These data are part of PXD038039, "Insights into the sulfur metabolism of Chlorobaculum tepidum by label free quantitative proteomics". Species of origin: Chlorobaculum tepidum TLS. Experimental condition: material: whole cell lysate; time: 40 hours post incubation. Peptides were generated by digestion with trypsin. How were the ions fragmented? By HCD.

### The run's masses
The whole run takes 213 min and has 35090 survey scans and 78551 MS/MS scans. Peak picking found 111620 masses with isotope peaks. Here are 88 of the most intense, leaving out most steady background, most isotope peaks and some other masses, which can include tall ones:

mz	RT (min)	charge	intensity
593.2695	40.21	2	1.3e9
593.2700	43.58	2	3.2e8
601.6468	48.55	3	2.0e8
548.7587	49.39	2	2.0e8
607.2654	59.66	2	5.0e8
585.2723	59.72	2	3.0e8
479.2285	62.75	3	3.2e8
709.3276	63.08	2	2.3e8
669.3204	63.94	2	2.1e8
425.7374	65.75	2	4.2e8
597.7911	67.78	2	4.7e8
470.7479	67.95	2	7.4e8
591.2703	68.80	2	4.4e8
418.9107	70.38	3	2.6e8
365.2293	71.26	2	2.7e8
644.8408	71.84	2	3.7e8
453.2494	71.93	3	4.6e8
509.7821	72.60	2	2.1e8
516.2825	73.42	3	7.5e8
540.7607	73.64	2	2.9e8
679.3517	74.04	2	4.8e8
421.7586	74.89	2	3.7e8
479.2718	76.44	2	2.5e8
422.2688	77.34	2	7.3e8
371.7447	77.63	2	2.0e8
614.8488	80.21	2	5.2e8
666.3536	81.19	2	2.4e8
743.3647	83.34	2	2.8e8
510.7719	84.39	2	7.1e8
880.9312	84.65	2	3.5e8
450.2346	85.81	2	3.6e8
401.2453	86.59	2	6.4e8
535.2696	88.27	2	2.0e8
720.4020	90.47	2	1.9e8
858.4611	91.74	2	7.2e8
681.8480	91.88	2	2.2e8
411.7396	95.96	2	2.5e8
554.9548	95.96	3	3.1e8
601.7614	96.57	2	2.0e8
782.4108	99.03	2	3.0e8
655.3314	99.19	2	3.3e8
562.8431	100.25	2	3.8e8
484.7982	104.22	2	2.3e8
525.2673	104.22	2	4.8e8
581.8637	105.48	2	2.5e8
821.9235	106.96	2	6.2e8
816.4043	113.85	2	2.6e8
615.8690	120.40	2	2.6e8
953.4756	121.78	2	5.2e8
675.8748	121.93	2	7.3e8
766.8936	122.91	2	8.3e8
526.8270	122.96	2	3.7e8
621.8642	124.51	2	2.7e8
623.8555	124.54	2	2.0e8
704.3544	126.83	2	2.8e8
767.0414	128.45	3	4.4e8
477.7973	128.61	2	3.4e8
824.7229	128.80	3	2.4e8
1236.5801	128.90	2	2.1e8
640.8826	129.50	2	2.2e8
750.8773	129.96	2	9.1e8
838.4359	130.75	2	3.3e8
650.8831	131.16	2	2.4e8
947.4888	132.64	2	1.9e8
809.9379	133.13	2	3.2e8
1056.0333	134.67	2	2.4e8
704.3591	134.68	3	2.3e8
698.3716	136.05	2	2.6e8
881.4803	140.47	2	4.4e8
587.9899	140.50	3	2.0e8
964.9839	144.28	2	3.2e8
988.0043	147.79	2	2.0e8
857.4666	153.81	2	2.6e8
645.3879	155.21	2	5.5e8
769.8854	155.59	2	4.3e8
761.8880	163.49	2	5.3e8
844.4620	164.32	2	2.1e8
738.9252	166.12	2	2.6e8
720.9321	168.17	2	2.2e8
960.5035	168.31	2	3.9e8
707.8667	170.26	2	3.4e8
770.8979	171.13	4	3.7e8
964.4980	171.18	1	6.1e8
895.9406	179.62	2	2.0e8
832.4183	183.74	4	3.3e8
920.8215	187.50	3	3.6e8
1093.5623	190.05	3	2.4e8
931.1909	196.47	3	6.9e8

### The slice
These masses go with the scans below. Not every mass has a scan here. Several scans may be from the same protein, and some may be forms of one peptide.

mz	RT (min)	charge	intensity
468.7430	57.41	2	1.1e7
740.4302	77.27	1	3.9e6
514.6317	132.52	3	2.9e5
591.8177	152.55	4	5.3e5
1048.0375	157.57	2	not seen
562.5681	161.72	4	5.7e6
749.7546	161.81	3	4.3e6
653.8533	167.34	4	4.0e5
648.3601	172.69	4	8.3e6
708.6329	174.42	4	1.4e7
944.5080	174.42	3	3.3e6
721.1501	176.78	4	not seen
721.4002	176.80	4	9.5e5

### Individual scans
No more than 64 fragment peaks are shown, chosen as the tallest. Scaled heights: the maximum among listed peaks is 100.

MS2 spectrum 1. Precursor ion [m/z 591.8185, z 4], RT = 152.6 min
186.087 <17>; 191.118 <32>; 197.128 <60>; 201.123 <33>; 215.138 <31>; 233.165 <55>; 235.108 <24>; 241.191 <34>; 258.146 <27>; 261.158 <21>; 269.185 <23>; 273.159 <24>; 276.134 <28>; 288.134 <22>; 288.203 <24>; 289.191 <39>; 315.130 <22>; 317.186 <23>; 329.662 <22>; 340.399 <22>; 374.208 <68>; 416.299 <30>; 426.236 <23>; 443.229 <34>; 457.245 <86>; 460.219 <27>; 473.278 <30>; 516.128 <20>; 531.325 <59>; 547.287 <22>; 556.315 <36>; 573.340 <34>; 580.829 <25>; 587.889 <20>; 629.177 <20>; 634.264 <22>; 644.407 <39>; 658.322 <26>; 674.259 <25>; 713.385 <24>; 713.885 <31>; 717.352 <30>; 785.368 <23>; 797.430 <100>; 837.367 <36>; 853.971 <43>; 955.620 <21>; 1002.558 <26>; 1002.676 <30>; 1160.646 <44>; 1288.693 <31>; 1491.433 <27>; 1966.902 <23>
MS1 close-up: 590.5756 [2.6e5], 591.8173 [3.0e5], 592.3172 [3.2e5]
Putative IDs:
1) PVFANELPAHQGMQSLIDKIR: almost certain
Ion assignments: b2+ at 197.128, y2+ at 288.203, internal-ANE at 315.130, y3+ at 416.299, y4+ at 531.325, y10++ at 580.829, y5+ at 644.407, b6+ at 658.322, y12++ at 713.385, y12++ 13C at 713.885, y14++ at 797.430, y15++ at 853.971, y10+ at 1160.646, y11+ at 1288.693

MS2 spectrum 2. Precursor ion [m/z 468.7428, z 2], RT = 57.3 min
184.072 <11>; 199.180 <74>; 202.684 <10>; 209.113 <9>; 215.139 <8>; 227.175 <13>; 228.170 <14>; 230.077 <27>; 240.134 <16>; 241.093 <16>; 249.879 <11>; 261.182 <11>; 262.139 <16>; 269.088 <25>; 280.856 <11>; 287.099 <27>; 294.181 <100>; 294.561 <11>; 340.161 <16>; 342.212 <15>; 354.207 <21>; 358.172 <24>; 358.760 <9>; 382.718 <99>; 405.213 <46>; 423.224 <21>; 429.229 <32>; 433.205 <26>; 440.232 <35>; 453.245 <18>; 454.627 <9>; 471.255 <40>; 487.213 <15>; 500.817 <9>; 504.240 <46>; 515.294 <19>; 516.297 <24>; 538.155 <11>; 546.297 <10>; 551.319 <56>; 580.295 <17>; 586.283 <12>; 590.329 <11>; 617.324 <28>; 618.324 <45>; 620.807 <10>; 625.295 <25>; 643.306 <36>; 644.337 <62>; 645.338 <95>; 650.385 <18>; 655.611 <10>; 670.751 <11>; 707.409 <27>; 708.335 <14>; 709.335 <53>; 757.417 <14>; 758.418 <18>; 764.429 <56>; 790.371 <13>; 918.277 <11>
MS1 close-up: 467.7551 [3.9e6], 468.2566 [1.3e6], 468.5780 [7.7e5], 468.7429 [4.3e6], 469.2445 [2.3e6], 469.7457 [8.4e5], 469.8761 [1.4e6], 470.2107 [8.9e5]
Putative IDs:
1) GDGGVKEFK: almost certain
Ion assignments: b3+ at 230.077, b4-H2O+ at 269.088, b4+ at 287.099, y2+ at 294.181, internal-GGVK at 342.212, y6++ at 354.207, y7++ at 382.718, y3-H2O+ at 405.213, y3+ at 423.224, y8++ at 440.232, y4+ at 551.319, b7-H2O+ at 625.295, b7+ at 643.306, y5+ at 650.385, y6+ at 707.409, y7+ at 764.429, b8+ at 790.371

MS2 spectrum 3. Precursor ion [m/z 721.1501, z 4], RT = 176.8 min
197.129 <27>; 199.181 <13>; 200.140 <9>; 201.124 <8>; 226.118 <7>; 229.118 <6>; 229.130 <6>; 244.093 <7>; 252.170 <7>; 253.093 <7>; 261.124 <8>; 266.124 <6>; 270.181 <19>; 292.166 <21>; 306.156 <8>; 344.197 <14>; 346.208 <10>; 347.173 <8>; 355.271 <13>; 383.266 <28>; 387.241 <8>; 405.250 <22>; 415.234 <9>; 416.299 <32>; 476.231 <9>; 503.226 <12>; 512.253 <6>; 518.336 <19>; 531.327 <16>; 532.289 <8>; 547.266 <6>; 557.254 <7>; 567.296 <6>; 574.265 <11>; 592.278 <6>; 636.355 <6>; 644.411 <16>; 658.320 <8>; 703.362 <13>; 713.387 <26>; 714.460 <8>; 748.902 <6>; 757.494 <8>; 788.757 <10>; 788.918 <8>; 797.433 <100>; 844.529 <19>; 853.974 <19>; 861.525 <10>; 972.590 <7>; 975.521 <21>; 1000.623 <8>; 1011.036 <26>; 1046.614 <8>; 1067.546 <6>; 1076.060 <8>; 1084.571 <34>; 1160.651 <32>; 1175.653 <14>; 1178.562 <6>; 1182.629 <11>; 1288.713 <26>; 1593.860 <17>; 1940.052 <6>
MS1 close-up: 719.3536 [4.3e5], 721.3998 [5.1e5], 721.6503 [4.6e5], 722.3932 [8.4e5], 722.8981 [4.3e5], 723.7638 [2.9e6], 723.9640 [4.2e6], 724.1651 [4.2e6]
Compared with scan 1, this peptide measures about 517.33 Da heavier. Shared peaks include that scan's y3+, y4+, y5+, y10+, y12++ and y15++. Moved by the same mass: scan 1's b2+ to 714.460 (b6+ here), b6+ to 1175.653 (b10+ here).
Putative IDs:
1) YKLLPVFANELPAHQGMQSLIDKIR: almost certain
Ion assignments: internal-PV at 197.129, y3-NH3++ at 200.140, internal-SL at 201.124, internal-ID at 229.118, internal-NE at 244.093, internal-HQ at 266.124, b2+ at 292.166, internal-PAH at 306.156, internal-PVF at 344.197, internal-KLL at 355.271, b3-H2O+ at 387.241, b3+ at 405.250, internal-PVFA at 415.234, y3+ at 416.299, b4+ at 518.336, y4+ at 531.327, b11-NH3++ at 636.355, y5+ at 644.411, internal-PVFANE at 658.320, y12++ at 713.387, b6+ at 714.460, y13++ at 748.902, y6+ at 757.494, y21+++ at 788.757, y7+ at 844.529, y15++ at 853.974, b7+ at 861.525, y8+ at 972.590, y17++ at 975.521, y18++ at 1011.036, b9+ at 1046.614, y19-NH3++ at 1076.060, y19++ at 1084.571, y10+ at 1160.651, b10+ at 1175.653, y21++ at 1182.629

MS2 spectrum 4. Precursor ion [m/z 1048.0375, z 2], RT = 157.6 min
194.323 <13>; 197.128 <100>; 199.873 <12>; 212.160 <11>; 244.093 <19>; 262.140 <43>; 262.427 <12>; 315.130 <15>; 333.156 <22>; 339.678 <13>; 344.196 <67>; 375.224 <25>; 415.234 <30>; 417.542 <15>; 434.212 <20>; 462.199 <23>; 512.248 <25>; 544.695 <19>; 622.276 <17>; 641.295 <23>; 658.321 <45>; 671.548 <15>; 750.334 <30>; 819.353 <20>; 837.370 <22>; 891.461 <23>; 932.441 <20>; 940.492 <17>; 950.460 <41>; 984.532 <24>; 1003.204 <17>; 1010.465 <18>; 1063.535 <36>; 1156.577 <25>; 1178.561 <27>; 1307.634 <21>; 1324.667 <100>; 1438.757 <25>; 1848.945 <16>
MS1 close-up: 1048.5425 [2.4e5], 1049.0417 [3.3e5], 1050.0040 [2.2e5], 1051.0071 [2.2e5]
Compared with scan 1, the neutral mass is about 269.18 Da lighter. Recurring here: that scan's b2+ and b6+. Shifted by that mass: scan 1's y4+ to 262.140 (y2+ here), y5+ to 375.224 (y3+ here), y10+ to 891.461 (y8+ here).
Putative IDs:
1) PVFANELPAHQGMQSLIDK: almost certain
Ion assignments: b2+ at 197.128, internal-NE at 244.093, y2+ at 262.140, internal-ANE at 315.130, internal-FAN at 333.156, b3+ at 344.196, y3+ at 375.224, b4+ at 415.234, internal-PAHQ at 434.212, internal-FANE at 462.199, b5-NH3+ at 512.248, internal-PAHQGM at 622.276, b6-NH3+ at 641.295, b6+ at 658.321, y8+ at 891.461, y10+ at 1156.577, y12-NH3+ at 1307.634, y12+ at 1324.667

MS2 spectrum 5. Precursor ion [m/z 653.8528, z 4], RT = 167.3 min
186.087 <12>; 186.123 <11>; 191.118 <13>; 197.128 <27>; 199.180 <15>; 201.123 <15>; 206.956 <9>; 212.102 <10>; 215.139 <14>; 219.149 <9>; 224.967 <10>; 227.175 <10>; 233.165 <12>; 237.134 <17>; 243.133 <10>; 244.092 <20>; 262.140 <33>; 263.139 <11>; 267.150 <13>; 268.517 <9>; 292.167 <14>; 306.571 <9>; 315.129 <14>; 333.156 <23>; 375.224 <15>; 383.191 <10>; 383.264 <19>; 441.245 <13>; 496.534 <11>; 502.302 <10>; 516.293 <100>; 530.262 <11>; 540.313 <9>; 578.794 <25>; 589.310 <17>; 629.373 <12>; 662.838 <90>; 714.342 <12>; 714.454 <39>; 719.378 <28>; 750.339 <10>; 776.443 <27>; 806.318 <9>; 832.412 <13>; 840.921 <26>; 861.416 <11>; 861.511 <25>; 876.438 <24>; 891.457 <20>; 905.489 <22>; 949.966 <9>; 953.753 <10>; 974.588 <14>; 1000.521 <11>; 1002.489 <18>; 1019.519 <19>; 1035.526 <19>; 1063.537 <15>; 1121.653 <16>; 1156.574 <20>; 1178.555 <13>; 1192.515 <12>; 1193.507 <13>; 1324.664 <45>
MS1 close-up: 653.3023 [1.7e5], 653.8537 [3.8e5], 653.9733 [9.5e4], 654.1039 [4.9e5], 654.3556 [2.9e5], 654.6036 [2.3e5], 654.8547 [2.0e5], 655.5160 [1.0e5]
Against scan 3, the neutral mass is about 269.19 Da lighter. Recurring here: that scan's b2+ and b6+. Moved by the same mass, divided by the ion's charge: that scan's y4+ to 262.140 (y2+ here), y5+ to 375.224 (y3+ here), y10+ to 891.457 (y8+ here), y12++ to 578.794 (y10++ here), y15++ to 719.378 (y13++ here).
Putative IDs:
1) YKLLPVFANELPAHQGMQSLIDK: almost certain
Ion assignments: y2+ at 262.140, b2+ at 292.167, internal-ANE at 315.129, internal-FAN at 333.156, y3+ at 375.224, y10++ at 578.794, y12++ at 662.838, b6+ at 714.454, y13++ at 719.378, y15-NH3++ at 832.412, y15++ at 840.921, y16++ at 876.438, y8+ at 891.457, y17++ at 949.966, y9-NH3+ at 1002.489, y9+ at 1019.519, y10+ at 1156.574, y12+ at 1324.664

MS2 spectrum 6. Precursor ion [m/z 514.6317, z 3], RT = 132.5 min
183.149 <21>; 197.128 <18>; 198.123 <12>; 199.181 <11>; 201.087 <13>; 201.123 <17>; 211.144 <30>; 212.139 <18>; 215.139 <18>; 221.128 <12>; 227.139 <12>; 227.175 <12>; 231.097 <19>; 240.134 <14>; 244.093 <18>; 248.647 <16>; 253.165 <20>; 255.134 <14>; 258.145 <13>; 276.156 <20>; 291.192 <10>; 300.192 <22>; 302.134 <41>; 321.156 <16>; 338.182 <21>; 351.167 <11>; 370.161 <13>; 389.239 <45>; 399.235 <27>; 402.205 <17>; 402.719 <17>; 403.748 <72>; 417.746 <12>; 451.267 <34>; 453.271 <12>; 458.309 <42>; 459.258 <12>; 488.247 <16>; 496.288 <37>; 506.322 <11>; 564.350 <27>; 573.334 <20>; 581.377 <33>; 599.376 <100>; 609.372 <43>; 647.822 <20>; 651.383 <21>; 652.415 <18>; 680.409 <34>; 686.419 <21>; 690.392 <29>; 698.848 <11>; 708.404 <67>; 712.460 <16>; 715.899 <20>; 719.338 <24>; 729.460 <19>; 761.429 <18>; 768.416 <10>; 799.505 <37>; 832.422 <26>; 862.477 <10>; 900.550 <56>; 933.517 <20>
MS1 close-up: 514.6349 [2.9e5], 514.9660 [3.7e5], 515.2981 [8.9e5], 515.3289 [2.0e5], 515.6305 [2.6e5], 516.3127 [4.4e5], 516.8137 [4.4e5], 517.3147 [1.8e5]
Putative IDs:
1) LREPLAT[Dehydrated]AGSLLYR: more likely than not
Ion assignments: b4-NH3++ at 240.134, b4++ at 248.647, b2-NH3+ at 253.165, internal-GSL at 258.145, y2-NH3+ at 321.156, y2+ at 338.182, b3+ at 399.235, b8++ at 417.746, y3+ at 451.267, b4+ at 496.288, y4+ at 564.350, a5+ at 581.377, b5+ at 609.372, y5+ at 651.383, a6+ at 652.415, b6+ at 680.409, y6-H2O+ at 690.392, y6+ at 708.404, y7-H2O+ at 761.429, y8+ at 862.477, y9+ at 933.517

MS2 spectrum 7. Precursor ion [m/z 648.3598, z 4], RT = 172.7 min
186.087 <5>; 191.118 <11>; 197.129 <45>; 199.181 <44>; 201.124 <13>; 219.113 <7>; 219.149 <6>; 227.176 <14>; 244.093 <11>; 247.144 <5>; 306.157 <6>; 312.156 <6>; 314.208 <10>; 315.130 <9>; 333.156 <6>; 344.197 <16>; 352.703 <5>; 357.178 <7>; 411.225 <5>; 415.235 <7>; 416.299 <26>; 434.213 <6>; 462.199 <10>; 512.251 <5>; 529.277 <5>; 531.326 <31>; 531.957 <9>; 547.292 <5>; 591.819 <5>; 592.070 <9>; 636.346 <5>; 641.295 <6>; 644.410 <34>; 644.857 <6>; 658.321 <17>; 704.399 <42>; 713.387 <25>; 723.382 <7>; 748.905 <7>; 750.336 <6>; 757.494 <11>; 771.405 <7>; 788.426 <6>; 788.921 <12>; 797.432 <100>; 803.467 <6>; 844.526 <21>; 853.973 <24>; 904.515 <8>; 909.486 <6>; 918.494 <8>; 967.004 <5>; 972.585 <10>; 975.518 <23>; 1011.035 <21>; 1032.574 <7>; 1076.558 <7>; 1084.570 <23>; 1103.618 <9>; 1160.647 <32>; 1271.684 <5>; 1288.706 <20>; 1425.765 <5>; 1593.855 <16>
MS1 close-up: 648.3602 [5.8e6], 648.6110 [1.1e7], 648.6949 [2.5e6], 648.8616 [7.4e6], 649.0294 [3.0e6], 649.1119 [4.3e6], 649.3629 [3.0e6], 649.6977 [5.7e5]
Against scan 1, this peptide measures about 226.17 Da heavier. The peaks in common include that scan's y3+, y4+, y5+, y10+, y11+, y12++, y14++ and y15++.
Putative IDs:
1) LLPVFANELPAHQGMQSLIDKIR: almost certain
Ion assignments: internal-AN at 186.087, internal-FA-CO at 191.118, internal-PV at 197.129, a2+ at 199.181, internal-SL at 201.124, internal-FA at 219.113, internal-VF-CO at 219.149, b2+ at 227.176, internal-NE at 244.093, internal-VF at 247.144, internal-PAH at 306.157, internal-SLI at 314.208, internal-ANE at 315.130, internal-FAN at 333.156, internal-PVF at 344.197, internal-NEL at 357.178, internal-ELPA at 411.225, internal-PVFA at 415.235, y3+ at 416.299, internal-PAHQ at 434.213, internal-FANE at 462.199, internal-PVFAN at 529.277, y4+ at 531.326, y14+++ at 531.957, y21++++ at 591.819, y21++++ 13C at 592.070, y11-NH3++ at 636.346, y5+ at 644.410, y11++ at 644.857, internal-PVFANE at 658.321, y12++ at 713.387, y19+++ at 723.382, y13++ at 748.905, y6+ at 757.494, y14-H2O++ at 788.426, y14-NH3++ at 788.921, y14++ at 797.432, y7+ at 844.526, y15++ at 853.973, y16-H2O++ at 909.486, y16++ at 918.494, y17-NH3++ at 967.004, y8+ at 972.585, y17++ at 975.518, y18++ at 1011.035, y19++ at 1084.570, y9+ at 1103.618, y10+ at 1160.647, y11-NH3+ at 1271.684, y11+ at 1288.706, y12+ at 1425.765, y14+ at 1593.855

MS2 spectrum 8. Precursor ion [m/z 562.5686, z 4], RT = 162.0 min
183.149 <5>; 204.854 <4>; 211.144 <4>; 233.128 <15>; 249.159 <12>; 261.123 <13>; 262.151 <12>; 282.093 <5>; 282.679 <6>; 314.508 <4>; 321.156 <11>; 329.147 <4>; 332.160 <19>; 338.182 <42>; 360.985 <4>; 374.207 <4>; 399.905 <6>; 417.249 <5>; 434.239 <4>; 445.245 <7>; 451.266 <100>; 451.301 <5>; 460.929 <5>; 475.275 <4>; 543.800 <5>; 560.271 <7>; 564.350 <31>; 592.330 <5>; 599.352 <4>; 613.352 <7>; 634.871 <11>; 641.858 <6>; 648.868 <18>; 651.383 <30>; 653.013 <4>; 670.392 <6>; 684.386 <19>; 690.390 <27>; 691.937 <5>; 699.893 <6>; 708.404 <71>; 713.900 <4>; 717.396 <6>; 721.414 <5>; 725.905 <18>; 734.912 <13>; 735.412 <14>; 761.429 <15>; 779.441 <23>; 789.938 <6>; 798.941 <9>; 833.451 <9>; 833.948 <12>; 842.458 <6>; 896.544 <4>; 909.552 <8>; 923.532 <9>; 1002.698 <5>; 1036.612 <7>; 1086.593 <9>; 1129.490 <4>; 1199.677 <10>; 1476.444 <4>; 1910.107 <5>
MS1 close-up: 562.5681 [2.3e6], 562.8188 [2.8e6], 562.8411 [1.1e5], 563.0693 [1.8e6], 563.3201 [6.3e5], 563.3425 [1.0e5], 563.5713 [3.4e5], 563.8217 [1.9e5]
Putative IDs:
1) APYLDKLREPLATAGSLLYR: almost certain
Ion assignments: internal-PL-CO at 183.149, internal-PL at 211.144, internal-PY-CO at 233.128, internal-PY at 261.123, y4++ at 282.679, y2-NH3+ at 321.156, b3+ at 332.160, y2+ at 338.182, internal-PYL at 374.207, a4+ at 417.249, y3-NH3+ at 434.239, b4+ at 445.245, y3+ at 451.266, b9++ at 543.800, b5+ at 560.271, y4+ at 564.350, b10++ at 592.330, b11++ at 648.868, y5+ at 651.383, b12++ at 684.386, y6-H2O+ at 690.390, y6+ at 708.404, b13-H2O++ at 725.905, b13++ at 734.912, b13++ 13C at 735.412, y7-H2O+ at 761.429, y7+ at 779.441, b15-H2O++ at 789.938, b15++ at 798.941, b16-H2O++ at 833.451, b16-NH3++ at 833.948, b16++ at 842.458, b9+ at 1086.593

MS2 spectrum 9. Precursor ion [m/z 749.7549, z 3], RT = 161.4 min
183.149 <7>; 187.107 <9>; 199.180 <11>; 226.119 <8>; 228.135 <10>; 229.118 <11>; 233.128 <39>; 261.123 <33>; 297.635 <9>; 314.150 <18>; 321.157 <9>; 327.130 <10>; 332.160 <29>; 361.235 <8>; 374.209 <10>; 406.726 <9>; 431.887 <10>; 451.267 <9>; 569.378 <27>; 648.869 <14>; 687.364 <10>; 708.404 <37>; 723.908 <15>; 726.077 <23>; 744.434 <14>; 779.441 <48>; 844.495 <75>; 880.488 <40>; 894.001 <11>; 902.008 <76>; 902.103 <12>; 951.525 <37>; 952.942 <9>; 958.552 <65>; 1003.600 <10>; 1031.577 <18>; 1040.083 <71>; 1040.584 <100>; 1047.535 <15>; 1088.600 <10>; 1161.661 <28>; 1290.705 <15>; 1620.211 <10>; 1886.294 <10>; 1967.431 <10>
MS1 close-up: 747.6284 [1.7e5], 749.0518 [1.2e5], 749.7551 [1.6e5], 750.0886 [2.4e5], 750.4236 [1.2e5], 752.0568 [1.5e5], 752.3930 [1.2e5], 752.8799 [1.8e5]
Same neutral mass as scan 8, in a different charge state. Shared peaks include scan 8's b3+, b11++, y3+, y6+ and y7+.
Putative IDs:
1) APYLDKLREPLATAGSLLYR: almost certain
Ion assignments: internal-LD at 229.118, internal-PY-CO at 233.128, internal-PY at 261.123, b3-H2O+ at 314.150, y2-NH3+ at 321.157, b3+ at 332.160, internal-PYL at 374.209, y3+ at 451.267, b11++ at 648.869, y6+ at 708.404, y13++ at 723.908, y19+++ at 726.077, y7+ at 779.441, y15++ at 844.495, y8+ at 880.488, y16++ at 902.008, y9+ at 951.525, y17++ at 958.552, y18-NH3++ at 1031.577, y18++ at 1040.083, y18++ 13C at 1040.584, y19++ at 1088.600, y11+ at 1161.661, y12+ at 1290.705

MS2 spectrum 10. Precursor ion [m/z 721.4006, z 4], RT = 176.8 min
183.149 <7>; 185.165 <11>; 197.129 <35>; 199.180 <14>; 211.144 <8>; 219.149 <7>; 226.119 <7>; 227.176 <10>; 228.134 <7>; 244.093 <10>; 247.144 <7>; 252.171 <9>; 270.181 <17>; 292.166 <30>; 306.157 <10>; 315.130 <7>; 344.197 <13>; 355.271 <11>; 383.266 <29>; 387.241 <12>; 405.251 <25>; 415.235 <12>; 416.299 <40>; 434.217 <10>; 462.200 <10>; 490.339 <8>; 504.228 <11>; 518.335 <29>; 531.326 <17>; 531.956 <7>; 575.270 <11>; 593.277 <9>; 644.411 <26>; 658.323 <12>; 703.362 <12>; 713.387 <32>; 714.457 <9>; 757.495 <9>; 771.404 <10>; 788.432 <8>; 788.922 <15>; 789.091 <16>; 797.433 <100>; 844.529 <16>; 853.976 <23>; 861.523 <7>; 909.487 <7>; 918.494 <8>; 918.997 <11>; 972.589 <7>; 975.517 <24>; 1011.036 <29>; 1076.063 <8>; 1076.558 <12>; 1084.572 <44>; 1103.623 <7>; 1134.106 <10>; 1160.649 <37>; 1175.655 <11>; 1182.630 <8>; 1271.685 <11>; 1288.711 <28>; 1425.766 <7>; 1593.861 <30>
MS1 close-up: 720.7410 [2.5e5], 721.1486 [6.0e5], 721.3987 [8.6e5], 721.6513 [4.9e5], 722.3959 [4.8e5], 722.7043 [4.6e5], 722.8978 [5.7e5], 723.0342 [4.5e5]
Putative IDs:
1) YKLLPVFANELPAHQGMQSLIDKIR at M+1: almost certain
Ion assignments: internal-LP-CO at 183.149, internal-PV at 197.129, internal-LL-CO at 199.180, internal-LP at 211.144, internal-VF-CO at 219.149, internal-LL at 227.176, internal-NE at 244.093, internal-VF at 247.144, b2+ at 292.166, internal-PAH at 306.157, internal-ANE at 315.130, internal-PVF at 344.197, internal-KLL at 355.271, b3-H2O+ at 387.241, b3+ at 405.251, internal-PVFA at 415.235, y3+ at 416.299, internal-PAHQ at 434.217, internal-FANE at 462.200, a4+ at 490.339, b4+ at 518.335, y4+ at 531.326, y5+ at 644.411, internal-PVFANE at 658.323, y12++ at 713.387, b6+ at 714.457, y6+ at 757.495, y7+ at 844.529, y15++ at 853.976, b7+ at 861.523, y16-H2O++ at 909.487, y16++ at 918.494, y16++ 13C at 918.997, y8+ at 972.589, y17++ at 975.517, y18++ at 1011.036, y19-NH3++ at 1076.063, y19-NH3++ 13C at 1076.558, y19++ at 1084.572, y9+ at 1103.623, y20++ at 1134.106, y10+ at 1160.649, b10+ at 1175.655, y21++ at 1182.630, y12+ at 1425.766

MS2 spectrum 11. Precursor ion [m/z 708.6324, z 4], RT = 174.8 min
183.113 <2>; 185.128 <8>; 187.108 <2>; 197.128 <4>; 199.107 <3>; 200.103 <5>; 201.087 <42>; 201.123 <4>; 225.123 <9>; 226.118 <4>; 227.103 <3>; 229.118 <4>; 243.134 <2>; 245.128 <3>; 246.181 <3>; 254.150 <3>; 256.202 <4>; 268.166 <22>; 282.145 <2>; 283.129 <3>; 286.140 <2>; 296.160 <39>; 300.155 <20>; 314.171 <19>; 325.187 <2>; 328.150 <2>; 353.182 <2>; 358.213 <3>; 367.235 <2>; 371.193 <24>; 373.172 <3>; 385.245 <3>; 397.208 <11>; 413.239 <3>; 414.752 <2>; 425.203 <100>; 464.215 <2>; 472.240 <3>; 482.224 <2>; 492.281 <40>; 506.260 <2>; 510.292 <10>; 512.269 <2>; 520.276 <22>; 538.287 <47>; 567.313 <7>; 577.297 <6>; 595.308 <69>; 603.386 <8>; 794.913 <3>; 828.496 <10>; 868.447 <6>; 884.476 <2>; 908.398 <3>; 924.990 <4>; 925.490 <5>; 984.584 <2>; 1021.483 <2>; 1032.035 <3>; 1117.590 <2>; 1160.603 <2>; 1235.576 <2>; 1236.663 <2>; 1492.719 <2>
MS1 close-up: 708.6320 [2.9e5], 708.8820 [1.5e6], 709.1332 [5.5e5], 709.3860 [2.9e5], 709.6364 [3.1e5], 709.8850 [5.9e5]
Putative IDs:
1) LAEVVSGIDVIFGGHTHDGVPQPFIVK: almost certain
Ion assignments: b2+ at 185.128, y2+ at 246.181, b3-H2O+ at 296.160, b3+ at 314.171, a4+ at 385.245, b4+ at 413.239, y7++ at 414.752, y5+ at 603.386, y15++ at 794.913, y7+ at 828.496, y16++ at 868.447, b9+ at 884.476, y17++ at 924.990, y17++ 13C at 925.490, y9+ at 984.584, y19++ at 1032.035, y22++ at 1160.603, y11+ at 1236.663

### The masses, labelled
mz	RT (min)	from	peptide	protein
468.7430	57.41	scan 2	GDGGVKEFK	soxB
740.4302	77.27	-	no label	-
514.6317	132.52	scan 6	LREPLAT[Dehydrated]AGSLLYR (uncertain)	soxB, if the peptide is right
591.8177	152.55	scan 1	PVFANELPAHQGMQSLIDKIR	soxB
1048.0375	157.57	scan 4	PVFANELPAHQGMQSLIDK	soxB
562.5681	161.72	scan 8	APYLDKLREPLATAGSLLYR	soxB
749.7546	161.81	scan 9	APYLDKLREPLATAGSLLYR	soxB
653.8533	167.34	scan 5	YKLLPVFANELPAHQGMQSLIDK	soxB
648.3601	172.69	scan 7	LLPVFANELPAHQGMQSLIDKIR	soxB
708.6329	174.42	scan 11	LAEVVSGIDVIFGGHTHDGVPQPFIVK	soxB
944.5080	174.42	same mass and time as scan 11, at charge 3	LAEVVSGIDVIFGGHTHDGVPQPFIVK	soxB
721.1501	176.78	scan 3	YKLLPVFANELPAHQGMQSLIDKIR	soxB
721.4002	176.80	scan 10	YKLLPVFANELPAHQGMQSLIDKIR at M+1	soxB

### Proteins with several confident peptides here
- Scans 1, 2, 3, 4, 5, 7, 8, 9, 10 and 11: 8 peptides of Sulfur oxidation protein SoxB (soxB, Q8KDM5). These scans cover residues 329-355 and 381-434 of its 616 residues. Scan 6 may belong here too.